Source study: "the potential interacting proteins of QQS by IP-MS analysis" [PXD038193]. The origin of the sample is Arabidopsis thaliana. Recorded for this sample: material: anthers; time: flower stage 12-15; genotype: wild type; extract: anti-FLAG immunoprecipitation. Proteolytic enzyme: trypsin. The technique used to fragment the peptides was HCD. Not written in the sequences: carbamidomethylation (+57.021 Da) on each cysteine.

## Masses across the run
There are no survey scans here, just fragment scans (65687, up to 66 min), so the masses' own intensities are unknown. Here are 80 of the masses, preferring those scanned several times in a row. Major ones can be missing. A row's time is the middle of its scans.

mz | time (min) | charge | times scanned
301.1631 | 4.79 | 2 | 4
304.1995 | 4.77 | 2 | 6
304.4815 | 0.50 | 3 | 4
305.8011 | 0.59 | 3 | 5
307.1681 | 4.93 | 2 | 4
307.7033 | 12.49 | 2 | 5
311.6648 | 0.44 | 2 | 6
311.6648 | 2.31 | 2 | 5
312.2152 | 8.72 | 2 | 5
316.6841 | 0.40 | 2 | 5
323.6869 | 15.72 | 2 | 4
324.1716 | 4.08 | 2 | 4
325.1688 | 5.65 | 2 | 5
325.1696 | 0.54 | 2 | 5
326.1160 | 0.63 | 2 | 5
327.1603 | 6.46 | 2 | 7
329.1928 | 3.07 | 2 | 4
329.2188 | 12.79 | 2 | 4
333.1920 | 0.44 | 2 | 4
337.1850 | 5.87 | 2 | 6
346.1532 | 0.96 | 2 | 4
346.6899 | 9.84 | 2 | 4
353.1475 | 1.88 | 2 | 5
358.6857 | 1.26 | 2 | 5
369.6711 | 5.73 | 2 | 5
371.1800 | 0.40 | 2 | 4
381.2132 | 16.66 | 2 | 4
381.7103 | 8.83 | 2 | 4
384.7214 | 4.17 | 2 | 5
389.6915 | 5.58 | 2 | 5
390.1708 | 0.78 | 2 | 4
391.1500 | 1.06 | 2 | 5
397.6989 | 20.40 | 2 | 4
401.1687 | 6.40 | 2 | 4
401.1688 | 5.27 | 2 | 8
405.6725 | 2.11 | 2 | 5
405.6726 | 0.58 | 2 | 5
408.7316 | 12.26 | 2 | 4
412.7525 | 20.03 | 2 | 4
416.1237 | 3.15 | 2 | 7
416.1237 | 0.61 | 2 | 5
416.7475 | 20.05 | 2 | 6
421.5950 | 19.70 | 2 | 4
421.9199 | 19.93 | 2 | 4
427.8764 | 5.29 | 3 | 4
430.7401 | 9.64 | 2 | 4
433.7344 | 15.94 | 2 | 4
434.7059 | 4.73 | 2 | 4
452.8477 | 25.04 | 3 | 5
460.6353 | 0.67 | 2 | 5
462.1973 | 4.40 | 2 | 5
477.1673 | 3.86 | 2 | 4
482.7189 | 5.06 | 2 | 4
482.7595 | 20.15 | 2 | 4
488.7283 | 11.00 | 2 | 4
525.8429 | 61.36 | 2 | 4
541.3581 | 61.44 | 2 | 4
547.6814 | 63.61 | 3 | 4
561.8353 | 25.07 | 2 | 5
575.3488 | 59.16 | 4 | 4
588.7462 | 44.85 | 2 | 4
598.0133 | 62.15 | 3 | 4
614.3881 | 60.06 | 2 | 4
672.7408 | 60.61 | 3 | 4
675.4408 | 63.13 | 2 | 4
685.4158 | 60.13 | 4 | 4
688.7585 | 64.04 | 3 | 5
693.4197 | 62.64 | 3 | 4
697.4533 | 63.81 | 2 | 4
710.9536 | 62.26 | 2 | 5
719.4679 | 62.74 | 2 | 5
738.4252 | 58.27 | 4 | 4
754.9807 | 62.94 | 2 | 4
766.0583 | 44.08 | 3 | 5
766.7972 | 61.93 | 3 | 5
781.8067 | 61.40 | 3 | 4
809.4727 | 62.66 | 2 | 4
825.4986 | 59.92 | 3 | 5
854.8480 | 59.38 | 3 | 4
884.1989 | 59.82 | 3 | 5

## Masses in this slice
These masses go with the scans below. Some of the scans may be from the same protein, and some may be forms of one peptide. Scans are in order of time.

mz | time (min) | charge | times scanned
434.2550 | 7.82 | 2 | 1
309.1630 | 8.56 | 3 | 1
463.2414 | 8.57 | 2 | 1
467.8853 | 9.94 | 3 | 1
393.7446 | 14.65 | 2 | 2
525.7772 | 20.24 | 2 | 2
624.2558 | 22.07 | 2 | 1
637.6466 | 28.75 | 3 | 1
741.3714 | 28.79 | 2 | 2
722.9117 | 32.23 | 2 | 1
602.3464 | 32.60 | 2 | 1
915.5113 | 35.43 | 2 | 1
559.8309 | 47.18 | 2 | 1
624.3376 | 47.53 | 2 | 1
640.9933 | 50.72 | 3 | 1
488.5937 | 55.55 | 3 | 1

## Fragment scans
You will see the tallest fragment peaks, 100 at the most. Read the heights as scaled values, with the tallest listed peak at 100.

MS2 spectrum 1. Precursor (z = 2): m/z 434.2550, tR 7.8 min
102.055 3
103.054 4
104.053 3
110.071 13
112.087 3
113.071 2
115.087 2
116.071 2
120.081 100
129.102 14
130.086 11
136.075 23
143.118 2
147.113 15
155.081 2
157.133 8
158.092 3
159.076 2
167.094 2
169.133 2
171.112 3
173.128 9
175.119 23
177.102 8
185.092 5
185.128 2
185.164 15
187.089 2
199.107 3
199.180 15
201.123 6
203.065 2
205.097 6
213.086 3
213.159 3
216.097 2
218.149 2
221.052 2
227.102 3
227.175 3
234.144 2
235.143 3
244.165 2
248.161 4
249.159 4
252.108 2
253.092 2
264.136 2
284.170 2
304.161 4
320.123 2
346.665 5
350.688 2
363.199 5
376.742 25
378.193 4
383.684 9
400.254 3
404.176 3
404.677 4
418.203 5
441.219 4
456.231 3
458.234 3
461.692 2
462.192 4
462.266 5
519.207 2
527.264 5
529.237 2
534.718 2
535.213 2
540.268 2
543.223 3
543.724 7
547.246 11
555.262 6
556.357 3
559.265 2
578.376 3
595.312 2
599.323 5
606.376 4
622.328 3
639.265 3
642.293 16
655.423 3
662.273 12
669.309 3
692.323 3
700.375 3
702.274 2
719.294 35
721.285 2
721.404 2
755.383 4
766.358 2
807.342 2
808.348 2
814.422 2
Sequence: DPVRPGVK
Chance of being right: 0.90
Protein: Calcium-transporting ATPase 2, plasma membrane-type (ACA2, O81108) (or a close relative)
Matched peaks:
m/z 112.087: imm. R-NH3
m/z 129.102: y1-H2O
m/z 130.086: y1-NH3
m/z 147.113: y1
m/z 185.092: a2
m/z 213.086: b2
m/z 376.742: y7²⁺
m/z 400.254: y4
m/z 556.357: y5
m/z 622.328: b6
m/z 655.423: y6
m/z 721.404: b7
Looks chimeric with: FGDENER, charge 2, m/z 433.68; its peaks: y1 175.119, b2 205.097, y2 304.161, b3 320.123, y3 418.203, y4 547.246, y5 662.273, y6 719.294

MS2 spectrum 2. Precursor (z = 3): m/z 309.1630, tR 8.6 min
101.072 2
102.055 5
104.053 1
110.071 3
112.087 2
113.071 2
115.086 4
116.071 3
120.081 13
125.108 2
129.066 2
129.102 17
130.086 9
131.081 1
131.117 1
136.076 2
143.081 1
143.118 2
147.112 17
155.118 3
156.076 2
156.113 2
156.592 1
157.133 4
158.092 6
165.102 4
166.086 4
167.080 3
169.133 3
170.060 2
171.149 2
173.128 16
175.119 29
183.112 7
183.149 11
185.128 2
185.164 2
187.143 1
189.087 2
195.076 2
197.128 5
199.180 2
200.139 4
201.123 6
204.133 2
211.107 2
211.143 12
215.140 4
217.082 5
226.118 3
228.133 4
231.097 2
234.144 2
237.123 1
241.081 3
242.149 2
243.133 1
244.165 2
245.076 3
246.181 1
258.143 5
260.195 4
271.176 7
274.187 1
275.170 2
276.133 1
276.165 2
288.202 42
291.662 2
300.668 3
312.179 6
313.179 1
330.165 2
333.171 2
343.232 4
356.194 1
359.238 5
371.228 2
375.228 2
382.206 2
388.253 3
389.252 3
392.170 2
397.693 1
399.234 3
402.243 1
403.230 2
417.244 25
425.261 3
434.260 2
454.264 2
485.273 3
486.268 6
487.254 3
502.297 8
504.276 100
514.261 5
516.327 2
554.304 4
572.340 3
Sequence: LEEEIHR
Chance of being right: 0.90
Protein: Costars family protein At4g33640 (At4g33640, Q8LBN7)
Matched peaks:
m/z 102.055: imm. E
m/z 110.071: imm. H
m/z 112.087: imm. R-NH3
m/z 156.592: y2²⁺
m/z 158.092: y1-NH3
m/z 175.119: y1
m/z 215.140: a2
m/z 243.133: b2
m/z 312.179: y2
m/z 333.171: y5-H2O²⁺
m/z 397.693: y6-H2O²⁺
m/z 425.261: y3
m/z 554.304: y4

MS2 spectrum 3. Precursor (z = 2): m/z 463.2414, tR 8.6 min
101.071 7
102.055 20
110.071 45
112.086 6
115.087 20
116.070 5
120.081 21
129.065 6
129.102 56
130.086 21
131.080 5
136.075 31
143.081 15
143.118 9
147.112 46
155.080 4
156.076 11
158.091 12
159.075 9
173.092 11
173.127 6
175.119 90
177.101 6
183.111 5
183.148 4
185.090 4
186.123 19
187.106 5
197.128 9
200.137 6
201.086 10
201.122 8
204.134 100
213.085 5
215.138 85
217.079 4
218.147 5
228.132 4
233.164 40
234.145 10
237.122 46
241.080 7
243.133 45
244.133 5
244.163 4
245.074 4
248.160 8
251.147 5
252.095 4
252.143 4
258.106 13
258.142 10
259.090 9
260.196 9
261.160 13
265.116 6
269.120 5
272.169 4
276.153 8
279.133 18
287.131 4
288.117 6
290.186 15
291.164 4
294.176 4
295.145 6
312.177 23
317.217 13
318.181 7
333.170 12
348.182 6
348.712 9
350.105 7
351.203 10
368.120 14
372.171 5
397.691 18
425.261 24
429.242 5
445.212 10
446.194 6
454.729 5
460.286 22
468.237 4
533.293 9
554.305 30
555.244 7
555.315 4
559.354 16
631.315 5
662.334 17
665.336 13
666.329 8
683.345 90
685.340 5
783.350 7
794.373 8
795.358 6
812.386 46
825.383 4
Same neutral mass as scan 2, at another charge and at about the same time. Shared peaks include scan 2's b2, y1, y2, y3 and y4.
Sequence: LEEEIHR
Chance of being right: 0.99
Protein: Costars family protein At4g33640 (At4g33640, Q8LBN7)
Matched peaks:
m/z 102.055: imm. E
m/z 110.071: imm. H
m/z 112.086: imm. R-NH3
m/z 158.091: y1-NH3
m/z 175.119: y1
m/z 215.138: a2
m/z 243.133: b2
m/z 312.177: y2
m/z 333.170: y5-H2O²⁺
m/z 397.691: y6-H2O²⁺
m/z 425.261: y3
m/z 454.729: precursor-NH3²⁺
m/z 554.305: y4
m/z 665.336: y5-H2O
m/z 683.345: y5
m/z 794.373: y6-H2O
m/z 795.358: y6-NH3
m/z 812.386: y6

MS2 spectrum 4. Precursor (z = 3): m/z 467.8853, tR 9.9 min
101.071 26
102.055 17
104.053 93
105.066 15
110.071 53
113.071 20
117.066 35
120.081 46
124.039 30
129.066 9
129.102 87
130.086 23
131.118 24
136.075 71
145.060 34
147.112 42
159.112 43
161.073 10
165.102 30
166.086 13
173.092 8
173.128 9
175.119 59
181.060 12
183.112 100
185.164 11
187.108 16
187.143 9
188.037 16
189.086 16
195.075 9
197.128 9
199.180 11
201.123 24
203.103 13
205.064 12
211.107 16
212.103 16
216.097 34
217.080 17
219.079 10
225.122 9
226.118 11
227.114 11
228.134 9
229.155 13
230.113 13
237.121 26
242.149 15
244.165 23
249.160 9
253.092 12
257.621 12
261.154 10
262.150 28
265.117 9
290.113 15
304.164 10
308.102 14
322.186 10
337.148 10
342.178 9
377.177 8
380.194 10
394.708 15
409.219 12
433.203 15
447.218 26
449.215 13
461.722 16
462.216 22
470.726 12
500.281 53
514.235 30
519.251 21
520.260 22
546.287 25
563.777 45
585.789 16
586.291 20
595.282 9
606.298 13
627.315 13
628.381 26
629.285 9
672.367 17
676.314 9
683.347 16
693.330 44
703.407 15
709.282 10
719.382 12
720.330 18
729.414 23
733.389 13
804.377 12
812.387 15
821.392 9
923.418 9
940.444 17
Sequence: SGMSVQEHVGNEK
Chance of being right: 0.99
Protein: Ran-binding protein 1 homolog a (RANBP1A, Q9LMK7)
Matched peaks:
m/z 101.071: imm. Q
m/z 102.055: imm. E
m/z 104.053: imm. M
m/z 110.071: imm. H
m/z 117.066: a2
m/z 129.102: y1-H2O
m/z 130.086: y1-NH3
m/z 145.060: b2
m/z 147.112: y1
m/z 342.178: y6²⁺
m/z 447.218: y4
m/z 461.722: y8-H2O²⁺
m/z 470.726: y8²⁺
m/z 520.260: y9²⁺
m/z 546.287: y5
m/z 563.777: y10²⁺
m/z 683.347: y6
m/z 812.387: y7
m/z 923.418: y8-NH3
m/z 940.444: y8

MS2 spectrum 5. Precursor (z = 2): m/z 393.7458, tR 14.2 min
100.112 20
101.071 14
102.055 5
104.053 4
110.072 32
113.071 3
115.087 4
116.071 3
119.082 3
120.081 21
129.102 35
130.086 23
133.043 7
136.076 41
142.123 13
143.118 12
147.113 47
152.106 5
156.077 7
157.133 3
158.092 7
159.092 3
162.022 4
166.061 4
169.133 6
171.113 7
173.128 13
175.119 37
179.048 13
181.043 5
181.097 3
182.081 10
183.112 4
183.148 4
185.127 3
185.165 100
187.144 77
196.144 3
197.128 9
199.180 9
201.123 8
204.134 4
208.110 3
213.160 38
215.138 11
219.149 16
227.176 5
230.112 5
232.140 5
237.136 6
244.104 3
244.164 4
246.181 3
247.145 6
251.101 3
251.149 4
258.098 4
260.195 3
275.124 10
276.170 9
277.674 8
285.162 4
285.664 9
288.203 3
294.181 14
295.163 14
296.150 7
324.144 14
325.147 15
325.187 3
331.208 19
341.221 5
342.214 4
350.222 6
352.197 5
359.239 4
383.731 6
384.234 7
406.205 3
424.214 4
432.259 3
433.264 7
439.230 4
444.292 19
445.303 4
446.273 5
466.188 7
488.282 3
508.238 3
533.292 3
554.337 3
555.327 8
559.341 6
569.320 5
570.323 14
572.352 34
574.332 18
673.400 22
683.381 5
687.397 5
Sequence: LTQLGVR
Chance of being right: 0.85
Protein: (S)-ureidoglycine aminohydrolase cupin domain-containing protein (AN1_LOCUS17616, A0A654FMZ3)
Matched peaks:
m/z 101.071: imm. Q
m/z 158.092: y1-NH3
m/z 175.119: y1
m/z 187.144: a2
m/z 197.128: b2-H2O
m/z 215.138: b2
m/z 325.187: b3-H2O
m/z 331.208: y3
m/z 444.292: y4
m/z 555.327: y5-NH3
m/z 572.352: y5
m/z 673.400: y6

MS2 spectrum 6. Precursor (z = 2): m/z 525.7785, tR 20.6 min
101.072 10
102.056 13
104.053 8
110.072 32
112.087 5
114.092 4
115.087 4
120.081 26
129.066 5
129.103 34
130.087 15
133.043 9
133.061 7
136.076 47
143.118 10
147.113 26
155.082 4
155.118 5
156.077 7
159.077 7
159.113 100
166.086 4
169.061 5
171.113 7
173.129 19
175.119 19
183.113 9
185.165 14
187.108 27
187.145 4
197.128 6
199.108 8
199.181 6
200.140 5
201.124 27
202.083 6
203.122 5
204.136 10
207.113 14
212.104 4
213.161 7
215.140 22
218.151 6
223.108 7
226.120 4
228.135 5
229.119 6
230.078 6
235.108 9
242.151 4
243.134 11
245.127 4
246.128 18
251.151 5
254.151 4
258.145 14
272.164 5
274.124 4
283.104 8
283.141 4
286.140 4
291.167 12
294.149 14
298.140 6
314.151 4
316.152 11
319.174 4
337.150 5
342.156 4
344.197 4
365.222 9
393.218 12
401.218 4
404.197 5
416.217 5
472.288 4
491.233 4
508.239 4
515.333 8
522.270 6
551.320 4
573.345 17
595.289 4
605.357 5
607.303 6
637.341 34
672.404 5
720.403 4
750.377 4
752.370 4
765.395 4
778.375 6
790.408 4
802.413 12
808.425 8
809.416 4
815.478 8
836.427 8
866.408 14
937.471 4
Sequence: LEEQFISGK
Chance of being right: 0.99
Protein: Ubiquitin carboxyl-terminal hydrolase 8 (UBP8, Q9C585)
Matched peaks:
m/z 101.072: imm. Q
m/z 102.056: imm. E
m/z 120.081: imm. F
m/z 129.103: y1-H2O
m/z 130.087: y1-NH3
m/z 147.113: y1
m/z 187.108: y2-NH3
m/z 204.136: y2
m/z 215.140: a2
m/z 243.134: b2
m/z 291.167: y3
m/z 551.320: y5
m/z 790.408: y7-H2O
m/z 808.425: y7
m/z 937.471: y8

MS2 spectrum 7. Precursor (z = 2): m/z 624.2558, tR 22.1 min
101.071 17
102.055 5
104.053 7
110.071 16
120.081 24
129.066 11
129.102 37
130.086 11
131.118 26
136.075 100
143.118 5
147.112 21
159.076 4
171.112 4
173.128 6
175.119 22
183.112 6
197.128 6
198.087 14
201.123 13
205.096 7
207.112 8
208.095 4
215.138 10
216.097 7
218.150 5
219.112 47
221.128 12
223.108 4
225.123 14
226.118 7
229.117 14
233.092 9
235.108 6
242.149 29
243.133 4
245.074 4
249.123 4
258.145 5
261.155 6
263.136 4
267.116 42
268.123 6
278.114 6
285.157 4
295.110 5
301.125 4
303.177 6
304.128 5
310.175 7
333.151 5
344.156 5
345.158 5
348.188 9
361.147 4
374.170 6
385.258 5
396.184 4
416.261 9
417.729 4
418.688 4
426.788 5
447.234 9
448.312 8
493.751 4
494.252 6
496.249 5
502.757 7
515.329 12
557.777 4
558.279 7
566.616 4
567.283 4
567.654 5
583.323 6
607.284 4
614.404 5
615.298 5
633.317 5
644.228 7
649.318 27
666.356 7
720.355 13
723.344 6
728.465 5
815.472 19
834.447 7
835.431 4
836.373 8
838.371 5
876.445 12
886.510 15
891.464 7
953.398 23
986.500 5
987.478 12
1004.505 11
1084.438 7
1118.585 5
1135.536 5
Sequence: YMDDFEHYK
Chance of being right: 0.99
Protein: Beta carbonic anhydrase 5, chloroplastic (BCA5, Q94CE3)
Matched peaks:
m/z 102.055: imm. E
m/z 104.053: imm. M
m/z 110.071: imm. H
m/z 120.081: imm. F
m/z 129.102: y1-H2O
m/z 130.086: y1-NH3
m/z 136.075: imm. Y
m/z 147.112: y1
m/z 267.116: a2
m/z 295.110: b2
m/z 310.175: y2
m/z 447.234: y3
m/z 723.344: y5
m/z 838.371: y6
m/z 953.398: y7
m/z 1084.438: y8

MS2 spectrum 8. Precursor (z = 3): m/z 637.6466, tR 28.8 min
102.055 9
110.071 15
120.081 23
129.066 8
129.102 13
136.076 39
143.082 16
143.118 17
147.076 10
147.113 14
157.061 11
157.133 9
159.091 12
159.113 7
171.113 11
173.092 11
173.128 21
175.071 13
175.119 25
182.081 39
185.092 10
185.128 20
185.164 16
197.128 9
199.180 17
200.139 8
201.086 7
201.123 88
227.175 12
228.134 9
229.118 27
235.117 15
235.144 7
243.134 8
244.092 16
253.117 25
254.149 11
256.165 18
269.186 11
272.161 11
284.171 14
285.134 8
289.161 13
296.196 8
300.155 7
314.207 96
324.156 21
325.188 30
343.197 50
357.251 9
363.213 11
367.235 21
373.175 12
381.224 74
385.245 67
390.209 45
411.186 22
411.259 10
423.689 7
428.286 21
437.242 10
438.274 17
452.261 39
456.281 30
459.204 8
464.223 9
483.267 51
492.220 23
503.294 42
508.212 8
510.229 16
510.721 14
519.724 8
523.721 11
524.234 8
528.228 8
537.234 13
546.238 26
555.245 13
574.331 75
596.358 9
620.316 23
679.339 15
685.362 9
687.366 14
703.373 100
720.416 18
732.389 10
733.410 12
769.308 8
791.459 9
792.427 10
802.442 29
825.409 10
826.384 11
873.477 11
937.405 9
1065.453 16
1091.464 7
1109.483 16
Sequence: SSSPADHSPATAVEAITNR
Chance of being right: 0.99
Protein: hypothetical protein (AT9943_LOCUS15222, A0A7G2EZJ7)
Matched peaks:
m/z 102.055: imm. E
m/z 110.071: imm. H
m/z 147.076: a2
m/z 157.061: b2-H2O
m/z 175.071: b2
m/z 175.119: y1
m/z 244.092: b3-H2O
m/z 254.149: int(TAV-H2O)
m/z 272.161: int(TAV)
m/z 289.161: y2
m/z 300.155: int(AVE)
m/z 343.197: int(ATAV)
m/z 390.209: y3
m/z 437.242: y8²⁺
m/z 503.294: y4
m/z 508.212: int(PADHS)
m/z 510.721: b11-H2O²⁺
m/z 519.724: b11²⁺
m/z 546.238: b12-H2O²⁺
m/z 555.245: b12²⁺
m/z 574.331: y5
m/z 685.362: y6-H2O
m/z 703.373: y6
m/z 769.308: b8
m/z 802.442: y7
m/z 825.409: y16²⁺
m/z 873.477: y8
m/z 937.405: b10
m/z 1091.464: b12-H2O
m/z 1109.483: b12

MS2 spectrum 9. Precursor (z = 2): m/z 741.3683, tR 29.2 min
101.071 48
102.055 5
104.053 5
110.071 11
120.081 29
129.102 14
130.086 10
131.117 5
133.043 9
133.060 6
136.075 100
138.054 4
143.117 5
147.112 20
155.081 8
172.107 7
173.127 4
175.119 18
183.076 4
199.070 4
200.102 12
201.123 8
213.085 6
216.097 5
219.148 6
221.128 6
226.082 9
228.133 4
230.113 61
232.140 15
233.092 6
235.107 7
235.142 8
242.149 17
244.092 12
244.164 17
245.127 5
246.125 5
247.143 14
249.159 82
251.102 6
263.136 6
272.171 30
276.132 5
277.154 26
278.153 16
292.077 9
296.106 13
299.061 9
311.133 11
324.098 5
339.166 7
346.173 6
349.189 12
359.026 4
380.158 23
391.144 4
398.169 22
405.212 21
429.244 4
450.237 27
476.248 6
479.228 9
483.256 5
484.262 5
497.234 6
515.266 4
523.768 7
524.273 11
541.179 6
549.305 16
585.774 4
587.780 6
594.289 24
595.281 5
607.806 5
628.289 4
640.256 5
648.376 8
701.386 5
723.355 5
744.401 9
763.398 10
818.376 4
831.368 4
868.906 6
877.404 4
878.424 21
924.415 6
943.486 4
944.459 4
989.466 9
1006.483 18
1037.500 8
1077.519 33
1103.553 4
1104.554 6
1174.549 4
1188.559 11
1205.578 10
Sequence: YLQAQDDVVTAMK
Chance of being right: 0.99
Protein: V-type proton ATPase subunit E2 (VHA-E2, Q9C9Z8)
Matched peaks:
m/z 101.071: imm. Q
m/z 104.053: imm. M
m/z 129.102: y1-H2O
m/z 130.086: y1-NH3
m/z 136.075: imm. Y
m/z 147.112: y1
m/z 172.107: int(QA-CO)
m/z 173.127: int(VT-CO)
m/z 200.102: int(QA)
m/z 201.123: int(VT)
m/z 216.097: int(QD-CO)
m/z 242.149: int(LQ)
m/z 244.092: int(QD)
m/z 249.159: a2
m/z 277.154: b2
m/z 278.153: y2
m/z 349.189: y3
m/z 405.212: b3
m/z 450.237: y4
m/z 476.248: b4
m/z 549.305: y5
m/z 594.289: y11-H2O²⁺
m/z 648.376: y6
m/z 763.398: y7
m/z 878.424: y8
m/z 989.466: y9-NH3
m/z 1006.483: y9
m/z 1077.519: y10
m/z 1188.559: y11-NH3
m/z 1205.578: y11

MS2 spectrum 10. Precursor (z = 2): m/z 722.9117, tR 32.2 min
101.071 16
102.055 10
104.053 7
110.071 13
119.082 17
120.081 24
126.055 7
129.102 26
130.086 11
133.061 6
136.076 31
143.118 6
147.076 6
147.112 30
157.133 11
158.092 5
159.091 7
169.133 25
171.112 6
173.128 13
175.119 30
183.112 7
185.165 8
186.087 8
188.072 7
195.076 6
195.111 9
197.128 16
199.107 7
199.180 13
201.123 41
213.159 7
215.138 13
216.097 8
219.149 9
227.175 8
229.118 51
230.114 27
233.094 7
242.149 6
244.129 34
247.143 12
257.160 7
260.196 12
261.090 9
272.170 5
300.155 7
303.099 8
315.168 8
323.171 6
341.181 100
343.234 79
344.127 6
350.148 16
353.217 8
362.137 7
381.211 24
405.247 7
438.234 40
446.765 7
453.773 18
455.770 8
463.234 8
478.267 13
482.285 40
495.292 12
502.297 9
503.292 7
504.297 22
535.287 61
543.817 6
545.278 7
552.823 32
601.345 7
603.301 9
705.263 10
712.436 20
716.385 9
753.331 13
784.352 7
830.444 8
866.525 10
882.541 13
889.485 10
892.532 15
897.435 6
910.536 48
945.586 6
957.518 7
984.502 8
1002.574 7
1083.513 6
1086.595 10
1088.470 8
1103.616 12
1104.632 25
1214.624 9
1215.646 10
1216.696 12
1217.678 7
Sequence: VEITLRPTPPPPQ
Chance of being right: 0.99
Protein: Costars family protein At4g33640 (At4g33640, Q8LBN7)
Matched peaks:
m/z 101.071: imm. Q
m/z 102.055: imm. E
m/z 147.076: y1
m/z 201.123: a2
m/z 229.118: b2
m/z 244.129: y2
m/z 323.171: y3-H2O
m/z 341.181: y3
m/z 405.247: b7²⁺
m/z 438.234: y4
m/z 446.765: b8-H2O²⁺
m/z 455.770: b8²⁺
m/z 495.292: b9-H2O²⁺
m/z 504.297: b9²⁺
m/z 535.287: y5
m/z 543.817: b10-H2O²⁺
m/z 552.823: b10²⁺
m/z 601.345: b11²⁺
m/z 712.436: b6
m/z 882.541: a8
m/z 889.485: y8
m/z 892.532: b8-H2O
m/z 910.536: b8
m/z 1002.574: y9
m/z 1086.595: y10-NH3
m/z 1103.616: y10
m/z 1104.632: b10
m/z 1216.696: y11

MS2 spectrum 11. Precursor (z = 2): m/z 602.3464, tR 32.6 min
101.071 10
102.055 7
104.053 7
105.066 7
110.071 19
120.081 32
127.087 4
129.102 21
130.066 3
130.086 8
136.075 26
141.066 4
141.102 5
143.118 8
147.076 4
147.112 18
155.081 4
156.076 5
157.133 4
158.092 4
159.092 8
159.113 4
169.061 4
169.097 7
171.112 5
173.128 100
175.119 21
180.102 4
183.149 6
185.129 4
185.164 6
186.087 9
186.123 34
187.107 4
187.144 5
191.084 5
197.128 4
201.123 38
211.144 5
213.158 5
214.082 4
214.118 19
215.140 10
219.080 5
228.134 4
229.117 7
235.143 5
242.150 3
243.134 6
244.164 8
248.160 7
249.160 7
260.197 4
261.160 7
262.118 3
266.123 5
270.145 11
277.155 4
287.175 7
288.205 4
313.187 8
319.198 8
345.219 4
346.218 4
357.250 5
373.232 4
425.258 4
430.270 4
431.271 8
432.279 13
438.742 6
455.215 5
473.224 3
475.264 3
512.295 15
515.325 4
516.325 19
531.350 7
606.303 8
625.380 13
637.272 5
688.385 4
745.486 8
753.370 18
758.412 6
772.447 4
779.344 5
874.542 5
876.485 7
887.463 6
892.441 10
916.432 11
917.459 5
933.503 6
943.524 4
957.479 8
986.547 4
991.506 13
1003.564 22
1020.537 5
Sequence: TVEETLVLATK
Chance of being right: 0.99
Protein: ARF guanine-nucleotide exchange factor GNL1 (GNL1, Q9FLY5)
Matched peaks:
m/z 102.055: imm. E
m/z 129.102: y1-H2O
m/z 130.086: y1-NH3
m/z 147.112: y1
m/z 173.128: a2
m/z 201.123: b2
m/z 248.160: y2
m/z 319.198: y3
m/z 432.279: y4
m/z 473.224: int(EETL)
m/z 531.350: y5
m/z 745.486: y7
m/z 986.547: y9-NH3
m/z 1003.564: y9

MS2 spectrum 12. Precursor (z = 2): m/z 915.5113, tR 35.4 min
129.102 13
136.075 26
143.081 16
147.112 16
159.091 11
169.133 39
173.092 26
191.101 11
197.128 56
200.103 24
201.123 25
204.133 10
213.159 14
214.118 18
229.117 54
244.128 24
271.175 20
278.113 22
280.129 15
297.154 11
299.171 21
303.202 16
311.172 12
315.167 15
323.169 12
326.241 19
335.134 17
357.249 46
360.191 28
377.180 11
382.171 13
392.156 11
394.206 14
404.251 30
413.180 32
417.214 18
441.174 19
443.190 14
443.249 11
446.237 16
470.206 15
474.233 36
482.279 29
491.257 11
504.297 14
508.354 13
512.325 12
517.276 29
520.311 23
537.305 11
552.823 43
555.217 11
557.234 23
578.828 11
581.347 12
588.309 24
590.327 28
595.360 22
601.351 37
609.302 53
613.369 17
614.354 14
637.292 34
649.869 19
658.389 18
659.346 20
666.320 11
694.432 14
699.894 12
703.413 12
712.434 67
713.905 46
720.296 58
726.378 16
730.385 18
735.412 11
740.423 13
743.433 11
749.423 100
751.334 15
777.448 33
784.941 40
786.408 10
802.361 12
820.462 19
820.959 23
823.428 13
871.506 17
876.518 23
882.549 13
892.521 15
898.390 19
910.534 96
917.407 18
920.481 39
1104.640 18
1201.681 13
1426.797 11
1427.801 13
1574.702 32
Against scan 10, this peptide measures about 385.20 Da heavier. Shared peaks include scan 10's b2, b6, b8, b9²⁺, b10, b10²⁺ and b11²⁺. Shifted by that mass: that scan's y3 to 726.378 (y8 here), y4 to 823.428 (y9 here), y5 to 920.481 (y10 here).
Sequence: VEITLRPTPPPPQAAAAT
Chance of being right: 0.99
Protein: Costars family protein At4g33640 (At4g33640, Q8LBN7)
Matched peaks:
m/z 173.092: y2-H2O
m/z 191.101: y2
m/z 201.123: a2
m/z 214.118: int(AAA)
m/z 229.117: b2
m/z 244.128: y3-H2O
m/z 297.154: int(PQA)
m/z 315.167: y4-H2O
m/z 323.169: int(PPQ)
m/z 394.206: int(PPQA)
m/z 443.249: b4
m/z 491.257: int(PPPQA)
m/z 504.297: b9²⁺
m/z 517.276: int(PPPPQ)
m/z 552.823: b10²⁺
m/z 588.309: int(PPPPQA)
m/z 601.351: b11²⁺
m/z 649.869: b12²⁺
m/z 712.434: b6
m/z 713.905: b13²⁺
m/z 726.378: y8
m/z 740.423: b14-H2O²⁺
m/z 749.423: b14²⁺
m/z 784.941: b15²⁺
m/z 820.462: b16²⁺
m/z 820.959: b16²⁺+i
m/z 823.428: y9
m/z 892.521: b8-H2O
m/z 910.534: b8
m/z 920.481: y10
m/z 1104.640: b10
m/z 1201.681: b11
m/z 1426.797: b13
m/z 1427.801: b13+i

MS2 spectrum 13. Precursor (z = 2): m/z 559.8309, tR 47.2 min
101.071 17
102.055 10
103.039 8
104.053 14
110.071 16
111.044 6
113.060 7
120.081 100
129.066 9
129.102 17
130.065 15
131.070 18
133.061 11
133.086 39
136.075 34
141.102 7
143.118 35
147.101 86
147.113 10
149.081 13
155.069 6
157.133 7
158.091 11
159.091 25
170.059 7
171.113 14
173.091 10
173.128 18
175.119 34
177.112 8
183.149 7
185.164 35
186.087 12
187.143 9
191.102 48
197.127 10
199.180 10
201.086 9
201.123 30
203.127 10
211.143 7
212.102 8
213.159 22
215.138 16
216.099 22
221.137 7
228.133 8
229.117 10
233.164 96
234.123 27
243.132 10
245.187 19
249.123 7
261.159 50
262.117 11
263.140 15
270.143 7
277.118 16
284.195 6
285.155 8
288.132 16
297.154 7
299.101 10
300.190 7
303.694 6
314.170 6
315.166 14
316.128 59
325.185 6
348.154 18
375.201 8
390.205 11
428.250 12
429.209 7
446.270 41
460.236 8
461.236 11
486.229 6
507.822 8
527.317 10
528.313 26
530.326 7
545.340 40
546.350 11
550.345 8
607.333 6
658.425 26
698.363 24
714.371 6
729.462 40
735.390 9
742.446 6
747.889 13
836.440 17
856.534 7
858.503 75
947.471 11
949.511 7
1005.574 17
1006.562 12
Sequence: IFEALVGTLR
Chance of being right: 0.99
Protein: Costars family protein At4g33640 (At4g33640, Q8LBN7)
Matched peaks:
m/z 102.055: imm. E
m/z 120.081: imm. F
m/z 158.091: y1-NH3
m/z 175.119: y1
m/z 233.164: a2
m/z 261.159: b2
m/z 284.195: int(ALV)
m/z 314.170: int(EAL)
m/z 348.154: int(FEA)
m/z 390.205: b3
m/z 446.270: y4
m/z 461.236: b4
m/z 528.313: y5-NH3
m/z 545.340: y5
m/z 658.425: y6
m/z 729.462: y7
m/z 858.503: y8
m/z 1005.574: y9

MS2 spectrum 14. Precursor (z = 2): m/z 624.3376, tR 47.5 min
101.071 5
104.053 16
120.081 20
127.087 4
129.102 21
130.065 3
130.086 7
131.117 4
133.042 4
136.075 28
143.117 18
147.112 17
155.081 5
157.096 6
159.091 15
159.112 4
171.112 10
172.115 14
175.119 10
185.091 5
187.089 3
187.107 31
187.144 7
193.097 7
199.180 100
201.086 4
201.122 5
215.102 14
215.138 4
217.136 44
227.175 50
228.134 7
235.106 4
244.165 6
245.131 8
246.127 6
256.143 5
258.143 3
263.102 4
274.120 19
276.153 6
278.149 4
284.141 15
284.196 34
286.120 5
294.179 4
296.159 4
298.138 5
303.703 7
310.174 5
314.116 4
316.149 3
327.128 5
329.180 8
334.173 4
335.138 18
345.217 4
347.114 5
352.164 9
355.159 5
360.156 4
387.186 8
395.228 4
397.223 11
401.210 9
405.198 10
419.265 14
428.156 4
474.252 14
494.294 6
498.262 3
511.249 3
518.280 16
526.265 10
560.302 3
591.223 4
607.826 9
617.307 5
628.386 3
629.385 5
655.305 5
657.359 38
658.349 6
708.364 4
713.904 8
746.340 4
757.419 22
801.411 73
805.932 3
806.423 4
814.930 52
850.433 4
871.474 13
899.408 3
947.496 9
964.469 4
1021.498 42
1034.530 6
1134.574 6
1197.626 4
Sequence: LLGYPWIEEK
Chance of being right: 0.99
Protein: Beta carbonic anhydrase 5, chloroplastic (BCA5, Q94CE3)
Matched peaks:
m/z 129.102: y1-H2O
m/z 130.086: y1-NH3
m/z 136.075: imm. Y
m/z 147.112: y1
m/z 159.091: imm. W
m/z 199.180: a2
m/z 227.175: b2
m/z 258.143: y2-H2O
m/z 276.153: y2
m/z 284.196: b3
m/z 334.173: int(LGY)
m/z 387.186: y3-H2O
m/z 397.223: int(PWI)
m/z 401.210: y6²⁺
m/z 405.198: y3
m/z 511.249: y8²⁺
m/z 518.280: y4
m/z 526.265: int(PWIE)
m/z 655.305: int(PWIEE)
m/z 801.411: y6
m/z 964.469: y7
m/z 1021.498: y8
m/z 1134.574: y9

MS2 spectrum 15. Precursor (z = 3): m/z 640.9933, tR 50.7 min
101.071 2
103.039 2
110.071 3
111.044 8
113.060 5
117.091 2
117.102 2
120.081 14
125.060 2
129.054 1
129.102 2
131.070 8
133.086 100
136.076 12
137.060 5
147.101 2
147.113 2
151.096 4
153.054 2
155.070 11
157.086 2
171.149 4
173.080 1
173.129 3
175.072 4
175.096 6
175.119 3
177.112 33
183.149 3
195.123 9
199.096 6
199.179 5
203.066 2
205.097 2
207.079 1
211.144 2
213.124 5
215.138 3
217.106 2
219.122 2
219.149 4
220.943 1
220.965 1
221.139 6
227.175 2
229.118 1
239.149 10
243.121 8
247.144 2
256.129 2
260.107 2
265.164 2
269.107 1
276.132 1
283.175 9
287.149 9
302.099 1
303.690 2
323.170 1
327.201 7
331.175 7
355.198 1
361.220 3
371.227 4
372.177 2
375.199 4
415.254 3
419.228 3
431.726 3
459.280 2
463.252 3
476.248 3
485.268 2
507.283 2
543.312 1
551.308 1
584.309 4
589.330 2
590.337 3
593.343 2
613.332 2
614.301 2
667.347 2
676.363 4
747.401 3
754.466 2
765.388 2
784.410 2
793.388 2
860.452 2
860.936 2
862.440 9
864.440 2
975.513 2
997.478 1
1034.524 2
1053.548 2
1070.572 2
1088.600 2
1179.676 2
Sequence: VCPSAVLGFQPGDAFTVR
Chance of being right: 0.90
Protein: Beta carbonic anhydrase 5, chloroplastic (BCA5, Q94CE3)
Matched peaks:
m/z 101.071: imm. Q
m/z 120.081: imm. F
m/z 175.119: y1
m/z 260.107: b2
m/z 431.726: y8²⁺
m/z 593.343: y5
m/z 614.301: b6
m/z 765.388: y7
m/z 784.410: b8
m/z 862.440: y8

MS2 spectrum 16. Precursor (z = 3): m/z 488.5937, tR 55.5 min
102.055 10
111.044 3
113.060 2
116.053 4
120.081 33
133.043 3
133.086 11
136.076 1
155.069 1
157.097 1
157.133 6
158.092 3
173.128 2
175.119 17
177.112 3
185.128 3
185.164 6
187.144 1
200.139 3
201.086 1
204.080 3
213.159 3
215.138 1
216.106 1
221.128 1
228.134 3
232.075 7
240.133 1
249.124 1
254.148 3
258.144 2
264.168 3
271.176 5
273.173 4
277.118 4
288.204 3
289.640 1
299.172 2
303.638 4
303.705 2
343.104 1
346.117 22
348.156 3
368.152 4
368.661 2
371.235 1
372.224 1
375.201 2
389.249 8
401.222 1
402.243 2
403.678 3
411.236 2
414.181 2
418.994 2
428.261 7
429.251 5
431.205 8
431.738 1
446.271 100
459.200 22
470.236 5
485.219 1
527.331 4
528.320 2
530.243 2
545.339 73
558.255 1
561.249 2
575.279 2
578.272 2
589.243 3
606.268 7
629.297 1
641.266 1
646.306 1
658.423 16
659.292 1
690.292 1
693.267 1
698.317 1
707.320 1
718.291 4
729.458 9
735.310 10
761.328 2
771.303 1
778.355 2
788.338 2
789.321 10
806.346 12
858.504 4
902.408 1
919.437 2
Relative to scan 13, the neutral mass is about 345.11 Da heavier. Recurring here: scan 13's y1, y4, y5, y6, y7 and y8. Moved by the same mass: that scan's b2 to 606.268 (b5 here), b3 to 735.310 (b6 here), b4 to 806.346 (b7 here).
Sequence: CANIFEALVGTLR
Chance of being right: 0.99
Protein: Costars family protein At4g33640 (At4g33640, Q8LBN7)
Matched peaks:
m/z 102.055: imm. E
m/z 120.081: imm. F
m/z 133.043: a1
m/z 157.097: int(VG)
m/z 157.133: int(AL-CO)
m/z 158.092: y1-NH3
m/z 175.119: y1
m/z 185.128: int(AL)
m/z 185.164: int(LV-CO)
m/z 187.144: int(TL-CO)
m/z 200.139: int(NI-CO)
m/z 201.086: int(EA)
m/z 204.080: a2
m/z 213.159: int(LV)
m/z 215.138: int(TL)
m/z 228.134: int(NI)
m/z 232.075: b2
m/z 240.133: int(VGT-H2O)
m/z 249.124: int(FE-CO)
m/z 258.144: int(VGT)
m/z 264.168: y5-H2O²⁺
m/z 271.176: y2-NH3
m/z 273.173: y5²⁺
m/z 277.118: int(FE)
m/z 288.204: y2
m/z 299.172: int(ANI)
m/z 346.117: b3
m/z 348.156: int(FEA)
m/z 371.235: y3-H2O
m/z 372.224: y3-NH3
m/z 375.201: int(NIF)
m/z 389.249: y3
m/z 428.261: y4-H2O
m/z 431.205: a4
m/z 446.271: y4
m/z 459.200: b4
m/z 527.331: y5-H2O
m/z 545.339: y5
m/z 578.272: a5
m/z 589.243: b5-NH3
m/z 606.268: b5
m/z 658.423: y6
m/z 707.320: a6
m/z 718.291: b6-NH3
m/z 729.458: y7
m/z 735.310: b6
m/z 778.355: a7
m/z 788.338: b7-H2O
m/z 789.321: b7-NH3
m/z 806.346: b7
m/z 858.504: y8
m/z 902.408: b8-NH3
m/z 919.437: b8

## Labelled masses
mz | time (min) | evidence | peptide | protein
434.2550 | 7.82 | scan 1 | DPVRPGVK | ACA2 (or a close relative)
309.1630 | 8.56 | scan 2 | LEEEIHR | At4g33640
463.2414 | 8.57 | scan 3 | LEEEIHR | At4g33640
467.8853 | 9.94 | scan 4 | SGMSVQEHVGNEK | RANBP1A
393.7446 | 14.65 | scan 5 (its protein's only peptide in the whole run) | LTQLGVR | (S)-ureidoglycine aminohydrolase cupin domain-containing protein (A0A654FMZ3) (rests on one peptide)
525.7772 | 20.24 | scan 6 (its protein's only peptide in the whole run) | LEEQFISGK | UBP8 (rests on one peptide)
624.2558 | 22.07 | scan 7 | YMDDFEHYK | BCA5
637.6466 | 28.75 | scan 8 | SSSPADHSPATAVEAITNR | hypothetical protein (A0A7G2EZJ7)
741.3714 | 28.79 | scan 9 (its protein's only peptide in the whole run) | YLQAQDDVVTAMK | VHA-E2 (rests on one peptide)
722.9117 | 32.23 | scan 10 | VEITLRPTPPPPQ | At4g33640
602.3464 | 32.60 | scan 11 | TVEETLVLATK | GNL1
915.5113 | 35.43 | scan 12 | VEITLRPTPPPPQAAAAT | At4g33640
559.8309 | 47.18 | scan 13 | IFEALVGTLR | At4g33640
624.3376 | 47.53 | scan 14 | LLGYPWIEEK | BCA5
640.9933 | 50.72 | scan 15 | VCPSAVLGFQPGDAFTVR | BCA5
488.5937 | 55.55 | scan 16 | CANIFEALVGTLR | At4g33640

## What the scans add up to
- Scans 2, 3, 10, 12, 13 and 16: 5 peptides of Costars family protein At4g33640 (At4g33640, Q8LBN7). These scans cover residues 10-16, 39-51 and 74-91 of its 95 residues.
- Scans 7, 14 and 15: 3 peptides of Beta carbonic anhydrase 5, chloroplastic (BCA5, Q94CE3). These scans cover residues 97-105, 125-142 and 243-252 of its 301 residues.